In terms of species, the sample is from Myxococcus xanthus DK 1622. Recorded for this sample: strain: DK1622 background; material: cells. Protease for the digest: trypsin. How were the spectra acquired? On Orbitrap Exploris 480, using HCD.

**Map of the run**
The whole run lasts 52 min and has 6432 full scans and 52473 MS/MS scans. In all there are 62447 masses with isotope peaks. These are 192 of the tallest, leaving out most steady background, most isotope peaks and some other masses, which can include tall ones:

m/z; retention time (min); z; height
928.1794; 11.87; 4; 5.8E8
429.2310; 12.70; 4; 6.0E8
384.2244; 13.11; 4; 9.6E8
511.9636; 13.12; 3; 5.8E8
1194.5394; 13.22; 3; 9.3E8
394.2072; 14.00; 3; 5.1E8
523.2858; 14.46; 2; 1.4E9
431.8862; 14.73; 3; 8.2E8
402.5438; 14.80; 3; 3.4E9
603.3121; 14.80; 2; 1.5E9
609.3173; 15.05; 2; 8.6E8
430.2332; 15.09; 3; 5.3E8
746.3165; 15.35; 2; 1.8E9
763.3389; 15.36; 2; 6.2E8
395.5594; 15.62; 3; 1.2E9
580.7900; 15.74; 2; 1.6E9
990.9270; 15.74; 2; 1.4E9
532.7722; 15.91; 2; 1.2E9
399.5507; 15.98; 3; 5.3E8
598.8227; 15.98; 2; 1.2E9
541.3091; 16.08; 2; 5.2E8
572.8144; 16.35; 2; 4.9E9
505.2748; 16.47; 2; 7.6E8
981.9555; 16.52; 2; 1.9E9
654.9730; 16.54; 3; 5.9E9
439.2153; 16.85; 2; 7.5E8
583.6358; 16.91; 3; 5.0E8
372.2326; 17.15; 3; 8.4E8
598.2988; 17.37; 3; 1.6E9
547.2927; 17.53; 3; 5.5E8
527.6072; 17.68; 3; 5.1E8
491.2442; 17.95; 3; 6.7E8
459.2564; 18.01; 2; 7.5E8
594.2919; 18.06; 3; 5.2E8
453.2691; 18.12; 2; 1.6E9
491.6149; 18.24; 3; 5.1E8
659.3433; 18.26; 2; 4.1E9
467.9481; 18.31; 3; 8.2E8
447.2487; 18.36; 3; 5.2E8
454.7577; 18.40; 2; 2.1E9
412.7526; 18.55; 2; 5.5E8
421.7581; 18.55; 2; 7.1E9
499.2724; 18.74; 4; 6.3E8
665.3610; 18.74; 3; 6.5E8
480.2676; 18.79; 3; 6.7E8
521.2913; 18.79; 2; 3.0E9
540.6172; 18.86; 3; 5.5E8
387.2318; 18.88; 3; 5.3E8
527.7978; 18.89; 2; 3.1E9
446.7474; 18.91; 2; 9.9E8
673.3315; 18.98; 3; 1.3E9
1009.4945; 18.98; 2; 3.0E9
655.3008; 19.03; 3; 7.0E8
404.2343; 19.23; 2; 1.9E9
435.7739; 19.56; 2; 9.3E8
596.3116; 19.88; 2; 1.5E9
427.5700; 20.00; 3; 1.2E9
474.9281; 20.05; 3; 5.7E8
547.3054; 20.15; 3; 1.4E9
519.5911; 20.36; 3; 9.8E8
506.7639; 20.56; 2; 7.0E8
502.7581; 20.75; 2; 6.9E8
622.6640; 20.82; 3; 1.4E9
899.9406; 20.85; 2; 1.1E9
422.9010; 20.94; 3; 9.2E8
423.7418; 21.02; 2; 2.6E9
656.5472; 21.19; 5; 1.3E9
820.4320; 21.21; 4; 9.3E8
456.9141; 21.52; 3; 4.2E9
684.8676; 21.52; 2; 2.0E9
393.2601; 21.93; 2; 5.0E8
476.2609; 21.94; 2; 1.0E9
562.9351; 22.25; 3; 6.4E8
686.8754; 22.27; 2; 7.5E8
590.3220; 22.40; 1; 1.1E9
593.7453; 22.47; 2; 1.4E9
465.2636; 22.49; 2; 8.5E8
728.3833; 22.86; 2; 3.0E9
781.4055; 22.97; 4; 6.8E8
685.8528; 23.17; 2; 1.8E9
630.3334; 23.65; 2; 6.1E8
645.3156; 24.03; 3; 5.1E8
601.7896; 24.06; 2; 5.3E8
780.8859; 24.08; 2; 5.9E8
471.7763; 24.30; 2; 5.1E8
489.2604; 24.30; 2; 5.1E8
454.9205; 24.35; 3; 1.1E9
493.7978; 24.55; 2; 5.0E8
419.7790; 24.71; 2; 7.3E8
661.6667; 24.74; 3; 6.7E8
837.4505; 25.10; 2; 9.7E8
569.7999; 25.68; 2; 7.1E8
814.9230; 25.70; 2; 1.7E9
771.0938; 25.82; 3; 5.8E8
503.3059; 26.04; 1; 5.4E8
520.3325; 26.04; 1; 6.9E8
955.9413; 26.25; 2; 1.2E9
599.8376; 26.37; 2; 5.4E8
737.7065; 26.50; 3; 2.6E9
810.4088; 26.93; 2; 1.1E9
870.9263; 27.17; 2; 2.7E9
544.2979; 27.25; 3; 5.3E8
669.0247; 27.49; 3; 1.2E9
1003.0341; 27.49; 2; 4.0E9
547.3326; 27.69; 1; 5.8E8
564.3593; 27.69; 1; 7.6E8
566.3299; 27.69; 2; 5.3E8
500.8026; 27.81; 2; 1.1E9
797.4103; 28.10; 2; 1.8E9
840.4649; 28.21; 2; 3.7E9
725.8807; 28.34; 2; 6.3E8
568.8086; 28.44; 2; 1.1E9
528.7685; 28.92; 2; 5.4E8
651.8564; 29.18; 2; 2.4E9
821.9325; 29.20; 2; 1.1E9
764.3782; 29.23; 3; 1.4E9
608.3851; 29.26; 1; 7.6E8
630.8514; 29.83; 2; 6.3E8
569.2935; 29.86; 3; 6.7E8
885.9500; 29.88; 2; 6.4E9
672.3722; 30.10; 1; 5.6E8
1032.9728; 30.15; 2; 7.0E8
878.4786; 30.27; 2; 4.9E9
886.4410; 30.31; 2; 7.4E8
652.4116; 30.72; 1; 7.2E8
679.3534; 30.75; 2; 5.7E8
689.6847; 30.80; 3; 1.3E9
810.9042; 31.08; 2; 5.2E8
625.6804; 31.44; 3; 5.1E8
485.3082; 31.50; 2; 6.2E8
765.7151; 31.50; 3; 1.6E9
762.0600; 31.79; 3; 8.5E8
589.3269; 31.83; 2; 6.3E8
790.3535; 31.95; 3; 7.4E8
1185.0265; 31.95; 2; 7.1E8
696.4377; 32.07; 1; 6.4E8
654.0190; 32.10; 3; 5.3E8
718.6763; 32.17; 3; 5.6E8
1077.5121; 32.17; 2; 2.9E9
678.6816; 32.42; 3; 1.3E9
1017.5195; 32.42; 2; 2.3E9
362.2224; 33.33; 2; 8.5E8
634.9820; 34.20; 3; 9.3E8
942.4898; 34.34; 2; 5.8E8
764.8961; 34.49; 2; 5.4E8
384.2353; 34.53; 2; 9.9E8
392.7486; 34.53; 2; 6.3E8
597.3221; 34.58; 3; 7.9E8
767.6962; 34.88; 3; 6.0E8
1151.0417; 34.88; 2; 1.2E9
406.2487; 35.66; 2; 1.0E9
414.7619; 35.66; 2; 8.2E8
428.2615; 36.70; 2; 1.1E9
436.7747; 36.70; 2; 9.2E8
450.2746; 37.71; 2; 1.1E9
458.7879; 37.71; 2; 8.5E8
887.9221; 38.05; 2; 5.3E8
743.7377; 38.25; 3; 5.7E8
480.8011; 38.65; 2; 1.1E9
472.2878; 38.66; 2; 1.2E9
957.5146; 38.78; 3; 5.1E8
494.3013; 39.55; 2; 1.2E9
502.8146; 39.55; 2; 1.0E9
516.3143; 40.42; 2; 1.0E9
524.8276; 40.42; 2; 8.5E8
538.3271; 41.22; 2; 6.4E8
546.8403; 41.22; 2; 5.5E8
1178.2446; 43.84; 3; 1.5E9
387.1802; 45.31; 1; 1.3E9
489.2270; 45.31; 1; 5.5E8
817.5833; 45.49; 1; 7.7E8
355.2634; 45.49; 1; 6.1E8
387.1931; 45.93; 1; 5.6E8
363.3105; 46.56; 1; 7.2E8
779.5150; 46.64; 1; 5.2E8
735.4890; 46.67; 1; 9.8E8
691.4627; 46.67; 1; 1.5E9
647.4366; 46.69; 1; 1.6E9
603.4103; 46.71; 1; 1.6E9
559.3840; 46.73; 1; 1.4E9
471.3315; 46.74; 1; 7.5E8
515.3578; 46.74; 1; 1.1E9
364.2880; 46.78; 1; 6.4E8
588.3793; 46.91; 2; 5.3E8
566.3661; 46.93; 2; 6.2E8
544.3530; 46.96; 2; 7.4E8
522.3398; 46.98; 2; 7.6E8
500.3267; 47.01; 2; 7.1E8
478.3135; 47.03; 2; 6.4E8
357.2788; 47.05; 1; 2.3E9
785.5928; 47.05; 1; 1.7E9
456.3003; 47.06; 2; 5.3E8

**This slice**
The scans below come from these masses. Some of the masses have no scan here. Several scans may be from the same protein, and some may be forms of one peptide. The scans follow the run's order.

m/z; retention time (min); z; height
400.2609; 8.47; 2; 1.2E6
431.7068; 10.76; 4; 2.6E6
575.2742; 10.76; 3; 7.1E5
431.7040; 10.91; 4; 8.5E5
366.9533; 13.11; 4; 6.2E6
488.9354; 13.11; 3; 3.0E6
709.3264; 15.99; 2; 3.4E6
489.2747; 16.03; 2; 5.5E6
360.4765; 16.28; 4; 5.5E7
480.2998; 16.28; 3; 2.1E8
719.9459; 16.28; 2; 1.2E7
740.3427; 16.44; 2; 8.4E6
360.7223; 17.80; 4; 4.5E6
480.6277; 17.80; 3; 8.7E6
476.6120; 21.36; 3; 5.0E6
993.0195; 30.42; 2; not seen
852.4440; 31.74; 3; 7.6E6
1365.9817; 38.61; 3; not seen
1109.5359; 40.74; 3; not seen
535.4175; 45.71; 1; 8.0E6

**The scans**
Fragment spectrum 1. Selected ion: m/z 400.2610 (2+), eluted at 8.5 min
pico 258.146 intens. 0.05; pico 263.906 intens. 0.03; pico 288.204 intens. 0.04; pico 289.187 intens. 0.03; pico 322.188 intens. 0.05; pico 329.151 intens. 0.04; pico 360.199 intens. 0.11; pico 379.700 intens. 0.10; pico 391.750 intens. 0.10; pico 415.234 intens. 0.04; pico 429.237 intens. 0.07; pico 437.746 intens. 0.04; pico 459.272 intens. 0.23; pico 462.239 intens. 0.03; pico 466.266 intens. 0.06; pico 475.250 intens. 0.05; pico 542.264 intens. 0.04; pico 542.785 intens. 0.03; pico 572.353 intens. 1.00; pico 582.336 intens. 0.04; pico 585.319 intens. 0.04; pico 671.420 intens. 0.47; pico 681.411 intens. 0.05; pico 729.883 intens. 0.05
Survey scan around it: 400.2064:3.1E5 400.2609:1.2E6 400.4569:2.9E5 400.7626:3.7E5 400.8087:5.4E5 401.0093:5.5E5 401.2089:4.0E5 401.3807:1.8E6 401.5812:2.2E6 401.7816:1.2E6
Annotation:
360.199	y3
459.272	y4
572.353	y5
671.420	y6
391.750	p-NH3++
Peptide candidates:
1. KVLVANR: almost certain, 98%
Protein: Propionyl-CoA carboxylase, alpha subunit (pccA, Q1DDA2)

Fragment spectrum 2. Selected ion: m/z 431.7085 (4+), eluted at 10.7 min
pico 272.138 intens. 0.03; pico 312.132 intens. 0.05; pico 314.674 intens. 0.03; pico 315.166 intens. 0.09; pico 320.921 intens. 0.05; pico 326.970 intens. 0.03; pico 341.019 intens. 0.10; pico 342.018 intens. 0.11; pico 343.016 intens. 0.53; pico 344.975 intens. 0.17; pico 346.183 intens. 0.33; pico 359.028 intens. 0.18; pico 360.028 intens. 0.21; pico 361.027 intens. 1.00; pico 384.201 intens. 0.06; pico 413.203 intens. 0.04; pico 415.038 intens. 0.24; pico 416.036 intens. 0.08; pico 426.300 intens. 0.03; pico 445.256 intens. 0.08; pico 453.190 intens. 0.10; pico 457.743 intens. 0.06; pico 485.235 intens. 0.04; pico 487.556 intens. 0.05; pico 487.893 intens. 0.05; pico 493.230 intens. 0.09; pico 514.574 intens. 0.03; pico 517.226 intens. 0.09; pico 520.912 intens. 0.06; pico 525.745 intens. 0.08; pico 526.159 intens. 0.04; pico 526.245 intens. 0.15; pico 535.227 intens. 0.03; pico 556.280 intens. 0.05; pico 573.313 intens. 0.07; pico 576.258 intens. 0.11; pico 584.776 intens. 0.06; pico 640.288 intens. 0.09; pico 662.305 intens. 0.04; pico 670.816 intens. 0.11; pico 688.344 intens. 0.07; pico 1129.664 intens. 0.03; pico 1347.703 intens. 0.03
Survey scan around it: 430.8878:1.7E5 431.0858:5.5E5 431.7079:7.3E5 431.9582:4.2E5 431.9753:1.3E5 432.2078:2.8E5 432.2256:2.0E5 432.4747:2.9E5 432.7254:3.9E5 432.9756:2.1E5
Annotation:
346.183	y3
445.256	y4
573.313	y5
688.344	y6
413.203	y7++
670.816	y11++
493.230	y12+++
526.245	y13+++
384.201	b3
576.258	b9++
640.288	b10++
272.138	y2-NH3
556.280	y5-NH3
525.745	y9-NH3++
662.305	y11-NH3++
Peptide candidates:
1. FVHC[Carbamidomethyl]IQNHDQVGNR: almost certain, 99%
Protein: Malto-oligosyltrehalose trehalohydrolase (treZ, Q1DEW3)

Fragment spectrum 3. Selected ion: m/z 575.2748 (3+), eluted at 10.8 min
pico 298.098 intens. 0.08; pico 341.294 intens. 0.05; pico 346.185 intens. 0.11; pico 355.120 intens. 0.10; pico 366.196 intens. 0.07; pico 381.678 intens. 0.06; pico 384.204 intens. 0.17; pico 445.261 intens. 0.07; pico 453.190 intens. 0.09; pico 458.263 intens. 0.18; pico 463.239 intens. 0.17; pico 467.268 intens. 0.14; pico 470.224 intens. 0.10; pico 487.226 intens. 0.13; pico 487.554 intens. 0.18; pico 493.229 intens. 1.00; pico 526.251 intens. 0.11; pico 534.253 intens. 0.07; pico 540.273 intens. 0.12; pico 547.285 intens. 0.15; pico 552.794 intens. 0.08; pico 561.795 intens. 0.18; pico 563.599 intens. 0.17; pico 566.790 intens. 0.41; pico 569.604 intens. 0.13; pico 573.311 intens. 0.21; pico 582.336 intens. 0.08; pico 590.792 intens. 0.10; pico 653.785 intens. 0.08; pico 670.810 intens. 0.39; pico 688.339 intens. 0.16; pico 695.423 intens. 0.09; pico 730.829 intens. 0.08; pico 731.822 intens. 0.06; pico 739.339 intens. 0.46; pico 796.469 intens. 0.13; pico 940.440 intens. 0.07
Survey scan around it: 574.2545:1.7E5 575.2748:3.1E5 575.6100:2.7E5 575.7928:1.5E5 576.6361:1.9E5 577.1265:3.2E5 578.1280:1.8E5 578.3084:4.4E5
The same neutral mass as scan 2, in a different charge state and at about the same time. The peaks in common include that scan's b3, y3, y5, y6, y11++, y12+++ and y13+++.
Annotation:
346.185	y3
573.311	y5
688.339	y6
470.224	y8++
534.253	y9++
590.792	y10++
670.810	y11++
739.339	y12++
493.229	y12+++
526.251	y13+++
384.204	b3
730.829	y12-NH3++
366.196	b3-H2O
569.604	p-NH3+++
Peptide candidates:
1. FVHC[Carbamidomethyl]IQNHDQVGNR: almost certain, 99%
Protein: Malto-oligosyltrehalose trehalohydrolase (treZ, Q1DEW3)

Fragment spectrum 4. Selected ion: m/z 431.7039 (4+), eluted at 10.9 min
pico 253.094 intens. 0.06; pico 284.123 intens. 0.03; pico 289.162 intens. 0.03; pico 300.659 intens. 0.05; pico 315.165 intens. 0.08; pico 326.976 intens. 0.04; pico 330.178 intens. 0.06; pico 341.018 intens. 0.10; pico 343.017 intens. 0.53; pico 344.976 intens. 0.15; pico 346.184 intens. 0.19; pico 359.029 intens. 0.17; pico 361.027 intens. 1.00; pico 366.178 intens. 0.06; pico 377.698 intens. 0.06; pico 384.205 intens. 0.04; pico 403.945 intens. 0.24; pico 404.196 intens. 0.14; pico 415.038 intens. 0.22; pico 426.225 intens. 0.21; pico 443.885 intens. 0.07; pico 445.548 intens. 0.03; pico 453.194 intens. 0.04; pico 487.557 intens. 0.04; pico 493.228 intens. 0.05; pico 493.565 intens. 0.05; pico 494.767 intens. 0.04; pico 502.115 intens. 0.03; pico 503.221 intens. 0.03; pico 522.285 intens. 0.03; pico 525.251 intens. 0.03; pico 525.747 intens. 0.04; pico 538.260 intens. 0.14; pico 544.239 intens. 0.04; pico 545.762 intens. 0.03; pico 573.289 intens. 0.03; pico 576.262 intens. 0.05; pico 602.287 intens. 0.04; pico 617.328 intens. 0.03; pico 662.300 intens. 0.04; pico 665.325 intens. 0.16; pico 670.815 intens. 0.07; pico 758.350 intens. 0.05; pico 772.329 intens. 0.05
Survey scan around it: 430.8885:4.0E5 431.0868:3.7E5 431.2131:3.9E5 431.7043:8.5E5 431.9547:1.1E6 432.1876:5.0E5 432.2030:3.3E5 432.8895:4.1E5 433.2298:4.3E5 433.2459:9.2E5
The same neutral mass as scan 3, in a different charge state and at about the same time. The peaks in common include that scan's b3, y3, y11++ and y12+++.
Annotation:
289.162	y2
346.184	y3
670.815	y11++
493.228	y12+++
384.205	b3
544.239	b4
576.262	b9++
404.196	y7-H2O++
525.251	y9-H2O++
525.747	y9-NH3++
662.300	y11-NH3++
493.565	y12+++ 13C
Peptide candidates:
1. FVHC[Carbamidomethyl]IQNHDQVGNR: highly likely, 90%
Protein: Malto-oligosyltrehalose trehalohydrolase (treZ, Q1DEW3)

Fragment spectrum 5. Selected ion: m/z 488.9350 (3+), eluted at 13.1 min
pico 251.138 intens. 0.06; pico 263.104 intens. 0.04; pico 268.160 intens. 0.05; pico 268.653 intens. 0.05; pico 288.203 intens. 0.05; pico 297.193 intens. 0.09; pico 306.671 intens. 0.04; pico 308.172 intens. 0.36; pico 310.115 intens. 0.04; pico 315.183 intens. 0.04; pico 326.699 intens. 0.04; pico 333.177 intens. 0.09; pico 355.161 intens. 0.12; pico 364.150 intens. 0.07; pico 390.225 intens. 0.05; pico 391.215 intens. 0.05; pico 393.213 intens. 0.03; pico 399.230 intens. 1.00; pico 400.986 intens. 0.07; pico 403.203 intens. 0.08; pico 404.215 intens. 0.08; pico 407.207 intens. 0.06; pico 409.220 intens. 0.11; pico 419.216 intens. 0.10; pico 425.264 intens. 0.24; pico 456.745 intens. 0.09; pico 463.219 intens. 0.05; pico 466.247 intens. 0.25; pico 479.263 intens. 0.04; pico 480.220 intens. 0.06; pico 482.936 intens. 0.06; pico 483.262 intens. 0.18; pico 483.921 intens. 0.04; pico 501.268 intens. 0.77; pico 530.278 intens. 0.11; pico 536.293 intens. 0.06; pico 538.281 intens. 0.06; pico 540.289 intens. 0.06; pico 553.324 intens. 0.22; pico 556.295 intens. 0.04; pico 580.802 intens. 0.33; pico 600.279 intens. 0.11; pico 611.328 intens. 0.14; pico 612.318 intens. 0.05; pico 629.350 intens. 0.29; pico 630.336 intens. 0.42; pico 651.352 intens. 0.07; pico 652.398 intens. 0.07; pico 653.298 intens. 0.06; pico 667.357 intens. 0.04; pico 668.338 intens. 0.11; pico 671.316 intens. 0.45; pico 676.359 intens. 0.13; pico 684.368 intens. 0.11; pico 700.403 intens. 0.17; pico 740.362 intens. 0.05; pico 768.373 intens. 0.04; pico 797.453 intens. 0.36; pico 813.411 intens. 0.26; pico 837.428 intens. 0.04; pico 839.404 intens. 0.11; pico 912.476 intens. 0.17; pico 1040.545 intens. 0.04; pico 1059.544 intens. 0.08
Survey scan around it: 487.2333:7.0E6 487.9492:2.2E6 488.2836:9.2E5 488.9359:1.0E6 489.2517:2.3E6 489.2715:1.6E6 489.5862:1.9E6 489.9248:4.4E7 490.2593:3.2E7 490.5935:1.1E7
Annotation:
288.203	y2
425.264	y3
553.324	y4
652.398	y5
326.699	y5++
391.215	y6++
676.359	y11++
684.368	b6
813.411	b7
407.207	b7++
912.476	b8
456.745	b8++
1040.545	b9
536.293	y4-NH3
268.653	y4-NH3++
667.357	y11-H2O++
482.936	p-H2O+++
483.262	p-NH3+++
Peptide candidates:
1. LSRPTEEVQHLR: almost certain, 99%
Protein: 8-oxo-dGTP diphosphatase (MXAN_4335, Q1D4B4)
Probably co-isolated: AHVTFDPAKPAGEK (3+, m/z 489.92): b3 308.172, y3 333.177, y4 404.215, b4 409.220, y5 501.268, b6 671.316, y7 700.403, b7 768.373, y8 797.453, b8 839.404, y10 1059.544

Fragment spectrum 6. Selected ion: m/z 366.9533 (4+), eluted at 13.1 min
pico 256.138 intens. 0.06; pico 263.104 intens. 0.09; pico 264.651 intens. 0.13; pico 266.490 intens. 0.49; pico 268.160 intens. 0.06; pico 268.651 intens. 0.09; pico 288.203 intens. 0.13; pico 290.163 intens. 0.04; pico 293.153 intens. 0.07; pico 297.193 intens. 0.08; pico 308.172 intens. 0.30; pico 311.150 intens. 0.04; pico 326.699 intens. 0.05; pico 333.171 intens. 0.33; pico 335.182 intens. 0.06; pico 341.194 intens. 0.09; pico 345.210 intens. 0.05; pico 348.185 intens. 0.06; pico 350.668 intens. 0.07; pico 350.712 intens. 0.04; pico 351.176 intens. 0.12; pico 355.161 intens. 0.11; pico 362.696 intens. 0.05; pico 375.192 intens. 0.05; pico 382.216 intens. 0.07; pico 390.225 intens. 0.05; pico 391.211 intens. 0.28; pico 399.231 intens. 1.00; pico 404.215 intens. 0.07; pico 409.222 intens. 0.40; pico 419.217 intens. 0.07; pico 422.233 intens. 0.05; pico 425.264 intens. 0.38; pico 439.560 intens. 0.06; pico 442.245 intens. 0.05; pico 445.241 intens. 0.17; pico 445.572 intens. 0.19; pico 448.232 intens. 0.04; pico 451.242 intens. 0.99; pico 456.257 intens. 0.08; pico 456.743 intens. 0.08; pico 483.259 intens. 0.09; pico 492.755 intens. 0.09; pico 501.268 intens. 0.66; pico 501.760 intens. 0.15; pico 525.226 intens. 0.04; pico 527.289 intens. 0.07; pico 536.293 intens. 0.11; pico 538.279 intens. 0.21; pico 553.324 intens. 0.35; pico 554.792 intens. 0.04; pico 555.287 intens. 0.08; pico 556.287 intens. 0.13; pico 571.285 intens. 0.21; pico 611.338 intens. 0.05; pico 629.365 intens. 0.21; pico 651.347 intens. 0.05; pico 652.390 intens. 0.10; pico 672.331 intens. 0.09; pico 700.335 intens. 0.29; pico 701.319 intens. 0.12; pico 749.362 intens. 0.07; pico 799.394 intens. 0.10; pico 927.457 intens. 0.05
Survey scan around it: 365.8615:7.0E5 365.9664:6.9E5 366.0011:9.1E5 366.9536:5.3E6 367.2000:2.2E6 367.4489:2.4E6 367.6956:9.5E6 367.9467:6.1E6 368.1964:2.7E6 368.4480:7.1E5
Annotation:
288.203	y2
425.264	y3
553.324	y4
554.792	y9++
422.233	y10+++
451.242	y11+++
799.394	b7
456.743	b8++
536.293	y4-NH3
268.651	y4-NH3++
448.232	b8-NH3++
362.696	p-NH3++++
341.194	int SRP
442.245	int SRPT
Peptide candidates:
1. LSRPTDEIQHLR: more likely than not, 70%
2. LSRPTEEVQHLR: less likely, 20%

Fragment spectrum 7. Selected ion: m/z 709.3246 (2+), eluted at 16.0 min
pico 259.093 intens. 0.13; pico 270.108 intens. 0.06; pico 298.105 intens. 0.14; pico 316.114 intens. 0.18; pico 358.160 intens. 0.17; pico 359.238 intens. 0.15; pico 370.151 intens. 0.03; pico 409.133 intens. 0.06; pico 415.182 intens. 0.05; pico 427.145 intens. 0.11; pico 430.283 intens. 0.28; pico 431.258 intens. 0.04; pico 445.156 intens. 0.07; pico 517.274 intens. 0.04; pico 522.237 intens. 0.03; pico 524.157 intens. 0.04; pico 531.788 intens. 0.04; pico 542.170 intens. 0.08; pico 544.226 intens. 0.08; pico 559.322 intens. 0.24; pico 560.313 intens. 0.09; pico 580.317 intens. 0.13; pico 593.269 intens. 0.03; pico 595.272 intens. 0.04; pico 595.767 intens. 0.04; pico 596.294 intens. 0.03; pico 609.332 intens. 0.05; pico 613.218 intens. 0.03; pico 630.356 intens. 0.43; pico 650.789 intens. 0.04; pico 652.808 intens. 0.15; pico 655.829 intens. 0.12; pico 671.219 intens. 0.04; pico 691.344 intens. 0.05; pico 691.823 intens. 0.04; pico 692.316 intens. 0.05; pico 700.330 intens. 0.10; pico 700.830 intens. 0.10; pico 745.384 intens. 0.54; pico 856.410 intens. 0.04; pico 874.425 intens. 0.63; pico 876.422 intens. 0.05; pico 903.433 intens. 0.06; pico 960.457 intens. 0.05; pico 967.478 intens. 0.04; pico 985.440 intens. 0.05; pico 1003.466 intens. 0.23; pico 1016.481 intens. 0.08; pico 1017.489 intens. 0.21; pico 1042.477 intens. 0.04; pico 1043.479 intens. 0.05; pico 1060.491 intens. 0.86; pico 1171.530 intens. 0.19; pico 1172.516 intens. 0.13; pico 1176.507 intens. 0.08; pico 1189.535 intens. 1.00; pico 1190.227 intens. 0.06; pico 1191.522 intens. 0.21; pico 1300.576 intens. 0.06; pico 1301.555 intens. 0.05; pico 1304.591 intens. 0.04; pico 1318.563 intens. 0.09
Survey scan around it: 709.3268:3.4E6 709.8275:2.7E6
Annotation:
359.238	y3
430.283	y4
559.322	y5
630.356	y6
745.384	y7
874.425	y8
1003.466	y9
1060.491	y10
1189.535	y11
595.272	y11++
1318.563	y12
358.160	b3
415.182	b4
544.226	b5
856.410	y8-H2O
1042.477	y10-H2O
522.237	y10-NH3++
1171.530	y11-H2O
1300.576	y12-H2O
1301.555	y12-NH3
650.789	y12-H2O++
700.330	p-H2O++
259.093	int EE
298.105	int EEG-H2O
316.114	int EEG
445.156	int EEGE
700.830	p-H2O++ 13C
1043.479	y10-H2O 13C
Peptide candidates:
1. VEEGEEDAEALAR: almost certain, 99%
Protein: 8-oxo-dGTP diphosphatase (MXAN_4335, Q1D4B4)

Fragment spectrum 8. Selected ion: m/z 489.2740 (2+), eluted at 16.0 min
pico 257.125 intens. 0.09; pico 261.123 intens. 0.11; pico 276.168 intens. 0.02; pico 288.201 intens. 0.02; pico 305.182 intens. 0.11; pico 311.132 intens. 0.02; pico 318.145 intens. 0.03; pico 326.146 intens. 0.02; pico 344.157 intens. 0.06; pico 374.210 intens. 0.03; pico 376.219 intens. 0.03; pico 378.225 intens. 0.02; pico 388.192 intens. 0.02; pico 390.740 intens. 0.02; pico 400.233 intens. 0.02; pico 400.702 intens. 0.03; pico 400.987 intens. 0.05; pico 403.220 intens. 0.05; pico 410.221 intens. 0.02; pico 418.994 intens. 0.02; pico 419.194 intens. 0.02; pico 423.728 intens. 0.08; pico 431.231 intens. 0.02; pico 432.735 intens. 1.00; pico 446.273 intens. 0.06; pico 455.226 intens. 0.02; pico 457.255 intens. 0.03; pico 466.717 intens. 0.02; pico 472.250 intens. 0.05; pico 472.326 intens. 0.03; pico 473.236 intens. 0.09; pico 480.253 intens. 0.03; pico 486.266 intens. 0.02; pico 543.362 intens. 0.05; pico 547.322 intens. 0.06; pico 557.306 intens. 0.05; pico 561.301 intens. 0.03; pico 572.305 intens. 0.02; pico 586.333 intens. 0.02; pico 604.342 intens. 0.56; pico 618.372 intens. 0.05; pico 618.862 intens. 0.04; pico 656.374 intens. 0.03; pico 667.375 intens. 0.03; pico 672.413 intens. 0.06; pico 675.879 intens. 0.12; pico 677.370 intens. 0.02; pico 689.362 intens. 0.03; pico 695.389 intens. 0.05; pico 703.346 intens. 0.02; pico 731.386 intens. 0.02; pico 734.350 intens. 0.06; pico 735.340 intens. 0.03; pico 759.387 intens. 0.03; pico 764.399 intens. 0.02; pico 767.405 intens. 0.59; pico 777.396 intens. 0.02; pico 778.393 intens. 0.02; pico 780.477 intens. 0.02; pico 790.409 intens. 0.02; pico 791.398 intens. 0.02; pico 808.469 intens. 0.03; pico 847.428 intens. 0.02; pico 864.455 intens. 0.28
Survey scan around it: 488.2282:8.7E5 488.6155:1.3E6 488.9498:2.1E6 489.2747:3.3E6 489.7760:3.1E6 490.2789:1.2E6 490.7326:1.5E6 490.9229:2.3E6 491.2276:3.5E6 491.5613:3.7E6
Annotation:
276.168	y2
446.273	y4
547.322	y5
604.342	y6
767.405	y7
864.455	y8
432.735	y8++
374.210	b3
431.231	b4
586.333	y6-H2O
847.428	y8-NH3
423.728	y8-H2O++
261.123	int PY
318.145	int PYG
419.194	int PYGT
Peptide candidates:
1. IPYGTAVTR: almost certain, 99%
Protein: Asparagine synthetase domain-containing protein (MXAN_4063, Q1D532)
Probably co-isolated: IDGRPVGIVANQPK (3+, m/z 488.62): y4 486.266, y5 557.306, y6 656.374, b7 695.389, b8 808.469

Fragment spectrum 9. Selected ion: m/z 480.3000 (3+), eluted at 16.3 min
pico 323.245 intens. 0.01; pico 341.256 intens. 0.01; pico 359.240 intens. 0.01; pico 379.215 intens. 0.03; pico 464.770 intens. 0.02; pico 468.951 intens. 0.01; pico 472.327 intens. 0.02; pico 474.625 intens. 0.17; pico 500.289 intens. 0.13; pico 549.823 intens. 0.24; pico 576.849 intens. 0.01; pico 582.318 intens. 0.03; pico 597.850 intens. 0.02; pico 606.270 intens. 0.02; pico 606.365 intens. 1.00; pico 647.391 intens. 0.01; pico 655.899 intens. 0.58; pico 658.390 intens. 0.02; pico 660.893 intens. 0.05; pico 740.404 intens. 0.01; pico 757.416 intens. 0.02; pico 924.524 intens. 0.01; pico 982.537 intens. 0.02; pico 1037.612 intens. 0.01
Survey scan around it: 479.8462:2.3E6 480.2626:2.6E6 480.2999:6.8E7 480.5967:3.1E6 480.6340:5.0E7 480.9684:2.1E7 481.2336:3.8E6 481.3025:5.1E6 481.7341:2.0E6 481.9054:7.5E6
Annotation:
359.240	y3
472.327	y4
658.390	y6
464.770	y8++
500.289	y9++
549.823	y10++
606.365	y11++
655.899	y12++
341.256	b3
982.537	y9-NH3
597.850	y11-NH3++
647.391	y12-NH3++
323.245	b3-H2O
474.625	p-NH3+++
Peptide candidates:
1. KVLVANRGEIAIR: almost certain, 99%
Protein: Propionyl-CoA carboxylase, alpha subunit (pccA, Q1DDA2)

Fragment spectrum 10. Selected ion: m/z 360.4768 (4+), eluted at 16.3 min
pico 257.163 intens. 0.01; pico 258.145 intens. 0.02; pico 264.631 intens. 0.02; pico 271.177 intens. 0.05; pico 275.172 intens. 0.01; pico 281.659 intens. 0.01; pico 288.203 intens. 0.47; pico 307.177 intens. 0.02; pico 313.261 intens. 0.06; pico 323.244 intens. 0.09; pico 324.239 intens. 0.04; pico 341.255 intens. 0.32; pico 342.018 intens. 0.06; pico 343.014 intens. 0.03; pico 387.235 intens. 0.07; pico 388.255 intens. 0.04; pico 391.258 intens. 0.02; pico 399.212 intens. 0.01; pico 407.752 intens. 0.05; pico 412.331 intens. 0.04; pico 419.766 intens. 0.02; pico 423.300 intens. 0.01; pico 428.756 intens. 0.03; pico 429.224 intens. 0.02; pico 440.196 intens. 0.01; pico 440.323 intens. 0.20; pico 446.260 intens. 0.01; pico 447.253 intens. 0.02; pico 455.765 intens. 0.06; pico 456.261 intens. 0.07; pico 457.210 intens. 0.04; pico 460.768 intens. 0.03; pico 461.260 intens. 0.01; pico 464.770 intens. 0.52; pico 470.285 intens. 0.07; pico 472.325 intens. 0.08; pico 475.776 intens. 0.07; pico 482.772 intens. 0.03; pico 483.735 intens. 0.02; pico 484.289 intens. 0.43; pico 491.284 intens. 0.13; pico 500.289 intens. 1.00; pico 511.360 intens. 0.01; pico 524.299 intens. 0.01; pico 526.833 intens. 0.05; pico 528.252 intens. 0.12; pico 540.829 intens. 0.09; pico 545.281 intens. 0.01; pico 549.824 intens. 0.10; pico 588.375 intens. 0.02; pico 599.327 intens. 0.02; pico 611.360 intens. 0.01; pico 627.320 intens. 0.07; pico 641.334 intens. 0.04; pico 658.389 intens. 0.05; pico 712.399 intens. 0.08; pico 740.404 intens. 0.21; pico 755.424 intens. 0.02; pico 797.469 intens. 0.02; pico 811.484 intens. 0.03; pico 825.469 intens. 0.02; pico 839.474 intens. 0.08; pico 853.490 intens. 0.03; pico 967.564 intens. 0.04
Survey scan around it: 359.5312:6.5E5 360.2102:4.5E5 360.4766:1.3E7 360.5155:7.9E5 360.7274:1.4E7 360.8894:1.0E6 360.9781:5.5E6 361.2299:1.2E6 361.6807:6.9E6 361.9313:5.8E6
The same neutral mass as scan 9, at another charge and at about the same time. The peaks in common include scan 9's b3, y4, y6, y8++, y9++ and y10++.
Annotation:
288.203	y2
472.325	y4
658.389	y6
407.752	y7++
464.770	y8++
500.289	y9++
549.824	y10++
341.255	b3
440.323	b4
511.360	b5
391.258	b7++
419.766	b8++
967.564	b9
484.289	b9++
540.829	b10++
271.177	y2-NH3
797.469	y7-NH3
455.765	y8-H2O++
456.261	y8-NH3++
491.284	y9-H2O++
323.244	b3-H2O
423.300	b4-NH3
475.776	b9-NH3++
313.261	a3
412.331	a4
399.212	int ANRG
Peptide candidates:
1. KVLVANRGEIAIR: almost certain, 99%
Protein: Propionyl-CoA carboxylase, alpha subunit (pccA, Q1DDA2)

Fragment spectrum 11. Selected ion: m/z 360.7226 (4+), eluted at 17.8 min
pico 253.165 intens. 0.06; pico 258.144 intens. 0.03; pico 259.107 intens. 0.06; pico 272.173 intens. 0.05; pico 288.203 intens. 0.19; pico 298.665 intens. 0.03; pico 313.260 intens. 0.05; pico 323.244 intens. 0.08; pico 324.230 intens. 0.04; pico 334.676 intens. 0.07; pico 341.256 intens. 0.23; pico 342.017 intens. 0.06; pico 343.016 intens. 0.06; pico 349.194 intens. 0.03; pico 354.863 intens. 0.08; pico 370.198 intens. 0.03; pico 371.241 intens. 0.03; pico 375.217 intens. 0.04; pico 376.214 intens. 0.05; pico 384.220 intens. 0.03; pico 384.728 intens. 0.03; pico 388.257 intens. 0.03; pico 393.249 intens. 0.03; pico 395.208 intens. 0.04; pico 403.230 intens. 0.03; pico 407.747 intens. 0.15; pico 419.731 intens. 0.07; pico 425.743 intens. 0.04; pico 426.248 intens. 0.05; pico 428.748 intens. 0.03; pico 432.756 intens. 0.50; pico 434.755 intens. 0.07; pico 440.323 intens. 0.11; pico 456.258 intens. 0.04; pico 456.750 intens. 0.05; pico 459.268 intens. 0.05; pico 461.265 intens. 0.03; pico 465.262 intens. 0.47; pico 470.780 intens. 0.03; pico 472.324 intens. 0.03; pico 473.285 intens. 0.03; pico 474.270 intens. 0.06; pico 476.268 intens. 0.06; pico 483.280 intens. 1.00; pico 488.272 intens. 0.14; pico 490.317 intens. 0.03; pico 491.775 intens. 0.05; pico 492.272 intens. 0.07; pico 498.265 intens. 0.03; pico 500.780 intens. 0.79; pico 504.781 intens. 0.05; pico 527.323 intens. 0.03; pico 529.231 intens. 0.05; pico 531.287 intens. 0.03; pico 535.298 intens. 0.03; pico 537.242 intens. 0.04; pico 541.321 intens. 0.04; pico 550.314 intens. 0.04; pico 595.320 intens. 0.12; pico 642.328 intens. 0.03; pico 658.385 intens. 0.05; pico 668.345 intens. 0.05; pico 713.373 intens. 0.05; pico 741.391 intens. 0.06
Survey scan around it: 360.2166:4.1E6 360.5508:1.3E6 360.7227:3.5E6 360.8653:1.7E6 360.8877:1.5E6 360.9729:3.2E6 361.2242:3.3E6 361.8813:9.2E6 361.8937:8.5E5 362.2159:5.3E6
Compared with scan 9, this peptide measures about 0.98 Da heavier. Shared peaks include scan 9's b3, y4 and y6. Shifted by that mass, divided by the ion's charge: scan 9's y8++ to 465.262, y9++ to 500.780, y10++ to 550.314.
Annotation:
288.203	y2
472.324	y4
658.385	y6
407.747	y7++
465.262	y8++
500.780	y9++
550.314	y10++
341.256	b3
440.323	b4
541.321	b10++
456.258	y8-H2O++
456.750	y8-NH3++
491.775	y9-H2O++
492.272	y9-NH3++
323.244	b3-H2O
324.230	b3-NH3
476.268	b9-NH3++
313.260	a3
Peptide candidates:
1. KVLVAN[Deamidated]RGEIAIR: almost certain, 99%
Protein: Propionyl-CoA carboxylase, alpha subunit (pccA, Q1DDA2)

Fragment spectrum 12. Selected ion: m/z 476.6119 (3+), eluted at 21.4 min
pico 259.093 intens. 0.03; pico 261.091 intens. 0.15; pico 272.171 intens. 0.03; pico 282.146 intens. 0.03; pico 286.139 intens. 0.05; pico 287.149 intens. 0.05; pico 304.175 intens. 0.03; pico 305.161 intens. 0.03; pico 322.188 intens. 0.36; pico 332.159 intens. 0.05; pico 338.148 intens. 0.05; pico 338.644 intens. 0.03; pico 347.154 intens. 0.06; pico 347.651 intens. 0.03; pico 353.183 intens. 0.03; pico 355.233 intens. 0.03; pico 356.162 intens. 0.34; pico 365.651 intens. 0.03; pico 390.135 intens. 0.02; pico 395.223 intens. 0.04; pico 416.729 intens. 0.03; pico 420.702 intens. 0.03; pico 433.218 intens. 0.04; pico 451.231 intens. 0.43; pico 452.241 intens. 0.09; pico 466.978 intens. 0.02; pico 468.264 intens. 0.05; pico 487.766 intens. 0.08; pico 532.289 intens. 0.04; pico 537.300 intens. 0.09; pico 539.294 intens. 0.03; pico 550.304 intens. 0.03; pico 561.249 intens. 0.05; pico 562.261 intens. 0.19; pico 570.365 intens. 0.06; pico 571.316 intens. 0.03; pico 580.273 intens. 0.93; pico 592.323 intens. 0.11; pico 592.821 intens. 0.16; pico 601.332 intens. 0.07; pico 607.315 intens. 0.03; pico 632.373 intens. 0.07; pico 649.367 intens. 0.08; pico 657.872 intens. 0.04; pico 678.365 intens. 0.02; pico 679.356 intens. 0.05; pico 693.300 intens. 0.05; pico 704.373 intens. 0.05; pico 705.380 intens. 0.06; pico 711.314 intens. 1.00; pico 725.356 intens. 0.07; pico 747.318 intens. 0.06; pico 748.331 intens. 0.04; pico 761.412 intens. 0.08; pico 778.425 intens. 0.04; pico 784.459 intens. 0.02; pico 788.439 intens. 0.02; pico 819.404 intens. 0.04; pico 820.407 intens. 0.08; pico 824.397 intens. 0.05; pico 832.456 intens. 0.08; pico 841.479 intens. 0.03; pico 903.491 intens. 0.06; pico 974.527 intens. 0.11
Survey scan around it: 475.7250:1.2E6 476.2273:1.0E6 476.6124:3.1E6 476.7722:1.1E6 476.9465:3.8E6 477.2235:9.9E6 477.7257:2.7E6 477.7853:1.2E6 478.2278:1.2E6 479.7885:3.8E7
Annotation:
632.373	y5
761.412	y6
832.456	y7
416.729	y7++
903.491	y8
974.527	y9
487.766	y9++
537.300	y10++
601.332	y11++
657.872	y12++
355.233	b3
592.323	y11-H2O++
592.821	y11-NH3++
649.367	y12-NH3++
Peptide candidates:
1. LLQVAAAESELRK: almost certain, 99%
Protein: Asparagine synthetase domain-containing protein (MXAN_4063, Q1D532)
Probably co-isolated: ELMEEFR (2+, m/z 477.22): y2 322.188, y3 451.231, y4 580.273, y5 711.314, y6 824.397

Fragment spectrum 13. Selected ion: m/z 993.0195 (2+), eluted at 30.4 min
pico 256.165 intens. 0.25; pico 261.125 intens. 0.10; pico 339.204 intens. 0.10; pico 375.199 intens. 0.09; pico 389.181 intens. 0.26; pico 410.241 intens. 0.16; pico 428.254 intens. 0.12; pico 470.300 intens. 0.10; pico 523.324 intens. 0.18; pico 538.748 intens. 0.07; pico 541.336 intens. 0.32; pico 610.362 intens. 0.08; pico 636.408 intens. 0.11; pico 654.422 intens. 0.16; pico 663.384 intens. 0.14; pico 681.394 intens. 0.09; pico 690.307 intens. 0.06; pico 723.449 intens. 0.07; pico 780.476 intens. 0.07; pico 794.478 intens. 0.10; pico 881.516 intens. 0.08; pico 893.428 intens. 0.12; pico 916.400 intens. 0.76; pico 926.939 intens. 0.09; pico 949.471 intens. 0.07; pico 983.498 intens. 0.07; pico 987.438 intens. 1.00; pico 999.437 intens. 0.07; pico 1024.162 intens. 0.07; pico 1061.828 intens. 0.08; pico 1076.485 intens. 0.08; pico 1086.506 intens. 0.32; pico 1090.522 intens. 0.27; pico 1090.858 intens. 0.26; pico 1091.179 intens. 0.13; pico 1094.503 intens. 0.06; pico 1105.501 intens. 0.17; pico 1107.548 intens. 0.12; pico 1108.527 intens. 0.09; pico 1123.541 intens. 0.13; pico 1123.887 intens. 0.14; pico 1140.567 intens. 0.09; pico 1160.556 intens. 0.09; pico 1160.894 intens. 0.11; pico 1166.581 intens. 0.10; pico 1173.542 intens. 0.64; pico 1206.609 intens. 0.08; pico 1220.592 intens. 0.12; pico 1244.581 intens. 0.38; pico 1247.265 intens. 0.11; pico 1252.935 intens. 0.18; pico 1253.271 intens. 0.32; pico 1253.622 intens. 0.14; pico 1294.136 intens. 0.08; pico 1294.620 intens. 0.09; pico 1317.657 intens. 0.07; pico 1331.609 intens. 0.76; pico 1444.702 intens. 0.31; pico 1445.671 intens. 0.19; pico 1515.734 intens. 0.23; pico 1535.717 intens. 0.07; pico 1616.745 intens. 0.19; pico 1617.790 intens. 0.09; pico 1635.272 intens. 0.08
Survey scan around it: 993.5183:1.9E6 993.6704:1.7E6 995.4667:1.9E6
Annotation:
375.199	y3
690.307	y6
916.400	y8
987.438	y9
1086.506	y10
1173.542	y11
1244.581	y12
1331.609	y13
1444.702	y14
1515.734	y15
256.165	b3
470.300	b5
541.336	b6
654.422	b7
523.324	b6-H2O
636.408	b7-H2O
723.449	b8-H2O
794.478	b9-H2O
881.516	b10-H2O
Peptide candidates:
1. ALALTALSASVAPEEADEAR: highly likely, 90%
Protein: Asparagine synthetase domain-containing protein (MXAN_4063, Q1D532)

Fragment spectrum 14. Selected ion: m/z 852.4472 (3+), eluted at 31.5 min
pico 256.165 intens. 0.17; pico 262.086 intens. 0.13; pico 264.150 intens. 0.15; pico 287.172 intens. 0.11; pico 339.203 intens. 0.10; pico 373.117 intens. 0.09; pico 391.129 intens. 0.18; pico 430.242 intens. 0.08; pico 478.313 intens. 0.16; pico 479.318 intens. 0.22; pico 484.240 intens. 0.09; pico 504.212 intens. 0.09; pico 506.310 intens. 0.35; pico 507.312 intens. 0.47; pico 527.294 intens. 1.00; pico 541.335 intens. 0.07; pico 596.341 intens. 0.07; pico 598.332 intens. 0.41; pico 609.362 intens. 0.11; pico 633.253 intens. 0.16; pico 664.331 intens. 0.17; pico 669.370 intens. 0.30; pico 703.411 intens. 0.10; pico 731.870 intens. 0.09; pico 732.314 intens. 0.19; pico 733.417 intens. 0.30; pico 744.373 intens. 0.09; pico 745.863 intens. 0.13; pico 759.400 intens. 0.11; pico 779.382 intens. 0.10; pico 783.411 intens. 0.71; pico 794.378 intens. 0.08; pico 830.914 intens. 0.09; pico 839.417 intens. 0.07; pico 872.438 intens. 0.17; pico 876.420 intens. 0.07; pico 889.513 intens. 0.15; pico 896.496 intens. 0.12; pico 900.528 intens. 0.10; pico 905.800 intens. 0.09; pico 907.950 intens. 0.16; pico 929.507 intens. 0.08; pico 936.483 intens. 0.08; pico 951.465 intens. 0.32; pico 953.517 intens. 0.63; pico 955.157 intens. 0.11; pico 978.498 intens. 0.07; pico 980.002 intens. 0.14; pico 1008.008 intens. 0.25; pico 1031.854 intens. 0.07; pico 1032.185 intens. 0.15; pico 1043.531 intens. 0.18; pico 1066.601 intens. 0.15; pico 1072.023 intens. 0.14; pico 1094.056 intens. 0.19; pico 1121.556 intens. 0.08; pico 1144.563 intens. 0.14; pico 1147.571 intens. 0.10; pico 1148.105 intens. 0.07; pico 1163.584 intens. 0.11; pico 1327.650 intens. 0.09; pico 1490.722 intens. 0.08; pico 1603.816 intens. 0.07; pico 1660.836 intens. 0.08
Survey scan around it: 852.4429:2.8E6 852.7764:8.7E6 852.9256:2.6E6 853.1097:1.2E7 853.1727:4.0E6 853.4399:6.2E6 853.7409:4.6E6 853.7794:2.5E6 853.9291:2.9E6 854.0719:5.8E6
Annotation:
779.382	y14++
872.438	y16++
907.950	y17++
951.465	y18++
1008.008	y19++
1043.531	y20++
1094.056	y21++
256.165	b3
541.335	b6
Peptide candidates:
1. ALALTALSASVAPEEADEARELATR: highly likely, 90%
Protein: Asparagine synthetase domain-containing protein (MXAN_4063, Q1D532)

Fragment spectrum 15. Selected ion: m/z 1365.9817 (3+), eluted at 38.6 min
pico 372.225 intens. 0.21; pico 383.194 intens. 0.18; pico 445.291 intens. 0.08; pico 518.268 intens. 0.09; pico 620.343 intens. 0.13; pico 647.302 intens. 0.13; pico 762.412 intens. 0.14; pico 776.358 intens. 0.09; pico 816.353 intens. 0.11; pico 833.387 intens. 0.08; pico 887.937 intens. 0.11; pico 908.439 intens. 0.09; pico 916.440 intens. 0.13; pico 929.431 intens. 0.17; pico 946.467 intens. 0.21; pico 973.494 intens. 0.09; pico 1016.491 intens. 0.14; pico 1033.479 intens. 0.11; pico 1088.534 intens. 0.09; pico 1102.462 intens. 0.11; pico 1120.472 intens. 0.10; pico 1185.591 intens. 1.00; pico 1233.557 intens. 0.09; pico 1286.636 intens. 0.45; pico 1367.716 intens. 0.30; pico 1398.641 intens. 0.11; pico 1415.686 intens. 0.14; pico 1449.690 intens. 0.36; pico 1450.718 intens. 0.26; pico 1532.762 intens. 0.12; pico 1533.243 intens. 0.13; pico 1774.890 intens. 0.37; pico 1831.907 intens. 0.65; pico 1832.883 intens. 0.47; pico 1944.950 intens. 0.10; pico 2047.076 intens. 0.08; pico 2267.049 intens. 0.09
Annotation:
372.225	y4
620.343	y6
762.412	y8
1088.534	y10
1185.591	y11
1286.636	y12
1449.690	y13
1774.890	y16
887.937	y16++
1831.907	y17
916.440	y17++
1944.950	y18
908.439	y9-NH3
383.194	int PDAV
Peptide candidates:
1. YLQQNQGLSPDAVNTC[Carbamidomethyl]NFTLGPDLYTPYYAATFGPAK: highly likely, 90%
Protein: Bifunctional metallophosphatase/5'-nucleotidase (BHS09_31485, A0AAE6G531)

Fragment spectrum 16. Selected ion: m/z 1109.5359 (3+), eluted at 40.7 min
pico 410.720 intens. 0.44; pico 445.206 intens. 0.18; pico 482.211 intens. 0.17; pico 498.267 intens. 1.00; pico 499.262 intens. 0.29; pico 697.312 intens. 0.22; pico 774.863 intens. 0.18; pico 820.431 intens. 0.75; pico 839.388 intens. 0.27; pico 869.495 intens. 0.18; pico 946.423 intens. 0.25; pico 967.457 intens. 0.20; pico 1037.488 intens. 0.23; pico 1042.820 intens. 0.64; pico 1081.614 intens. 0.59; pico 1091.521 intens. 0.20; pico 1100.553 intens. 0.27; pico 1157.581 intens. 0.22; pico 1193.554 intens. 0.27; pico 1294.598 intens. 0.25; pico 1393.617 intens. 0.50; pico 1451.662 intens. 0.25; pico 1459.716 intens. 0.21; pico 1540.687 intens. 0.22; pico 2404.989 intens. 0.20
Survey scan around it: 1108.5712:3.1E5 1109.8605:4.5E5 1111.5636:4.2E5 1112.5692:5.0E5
Annotation: nothing assigned
Peptide candidates: no reliable match

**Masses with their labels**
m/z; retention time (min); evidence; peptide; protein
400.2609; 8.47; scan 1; KVLVANR; pccA
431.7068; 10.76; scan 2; FVHC[Carbamidomethyl]IQNHDQVGNR; treZ
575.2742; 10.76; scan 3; FVHC[Carbamidomethyl]IQNHDQVGNR; treZ
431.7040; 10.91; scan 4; FVHC[Carbamidomethyl]IQNHDQVGNR; treZ
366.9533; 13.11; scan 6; LSRPTDEIQHLR (uncertain); -
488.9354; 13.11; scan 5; LSRPTEEVQHLR; 8-oxo-dGTP diphosphatase (Q1D4B4)
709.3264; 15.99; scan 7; VEEGEEDAEALAR; 8-oxo-dGTP diphosphatase (Q1D4B4)
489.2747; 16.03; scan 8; IPYGTAVTR; Asparagine synthetase domain-containing protein (Q1D532)
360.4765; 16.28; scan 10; KVLVANRGEIAIR; pccA
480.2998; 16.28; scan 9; KVLVANRGEIAIR; pccA
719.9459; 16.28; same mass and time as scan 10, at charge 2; KVLVANRGEIAIR; pccA
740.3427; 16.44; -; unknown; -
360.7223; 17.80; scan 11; KVLVAN[Deamidated]RGEIAIR; pccA
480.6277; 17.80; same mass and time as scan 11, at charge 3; KVLVAN[Deamidated]RGEIAIR; pccA
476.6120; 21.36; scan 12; LLQVAAAESELRK; Asparagine synthetase domain-containing protein (Q1D532)
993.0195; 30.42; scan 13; ALALTALSASVAPEEADEAR; Asparagine synthetase domain-containing protein (Q1D532)
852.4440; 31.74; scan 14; ALALTALSASVAPEEADEARELATR; Asparagine synthetase domain-containing protein (Q1D532)
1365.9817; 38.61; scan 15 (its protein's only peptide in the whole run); YLQQNQGLSPDAVNTC[Carbamidomethyl]NFTLGPDLYTPYYAATFGPAK; Bifunctional metallophosphatase/5'-nucleotidase (A0AAE6G531) (rests on one peptide)
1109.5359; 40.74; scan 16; unknown; -
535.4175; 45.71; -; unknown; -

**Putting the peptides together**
- Scans 1, 9, 10 and 11: 2 peptides of Propionyl-CoA carboxylase, alpha subunit (pccA, Q1DDA2). These scans cover residues 6-18 of its 505 residues.
- Scans 5 and 7: 2 peptides of 8-oxo-dGTP diphosphatase (MXAN_4335, Q1D4B4). These scans cover residues 42-54 and 91-102 of its 135 residues.
- Scans 8, 12, 13 and 14: 4 peptides of Asparagine synthetase domain-containing protein (MXAN_4063, Q1D532). These scans cover residues 56-80, 191-199 and 202-214 of its 298 residues.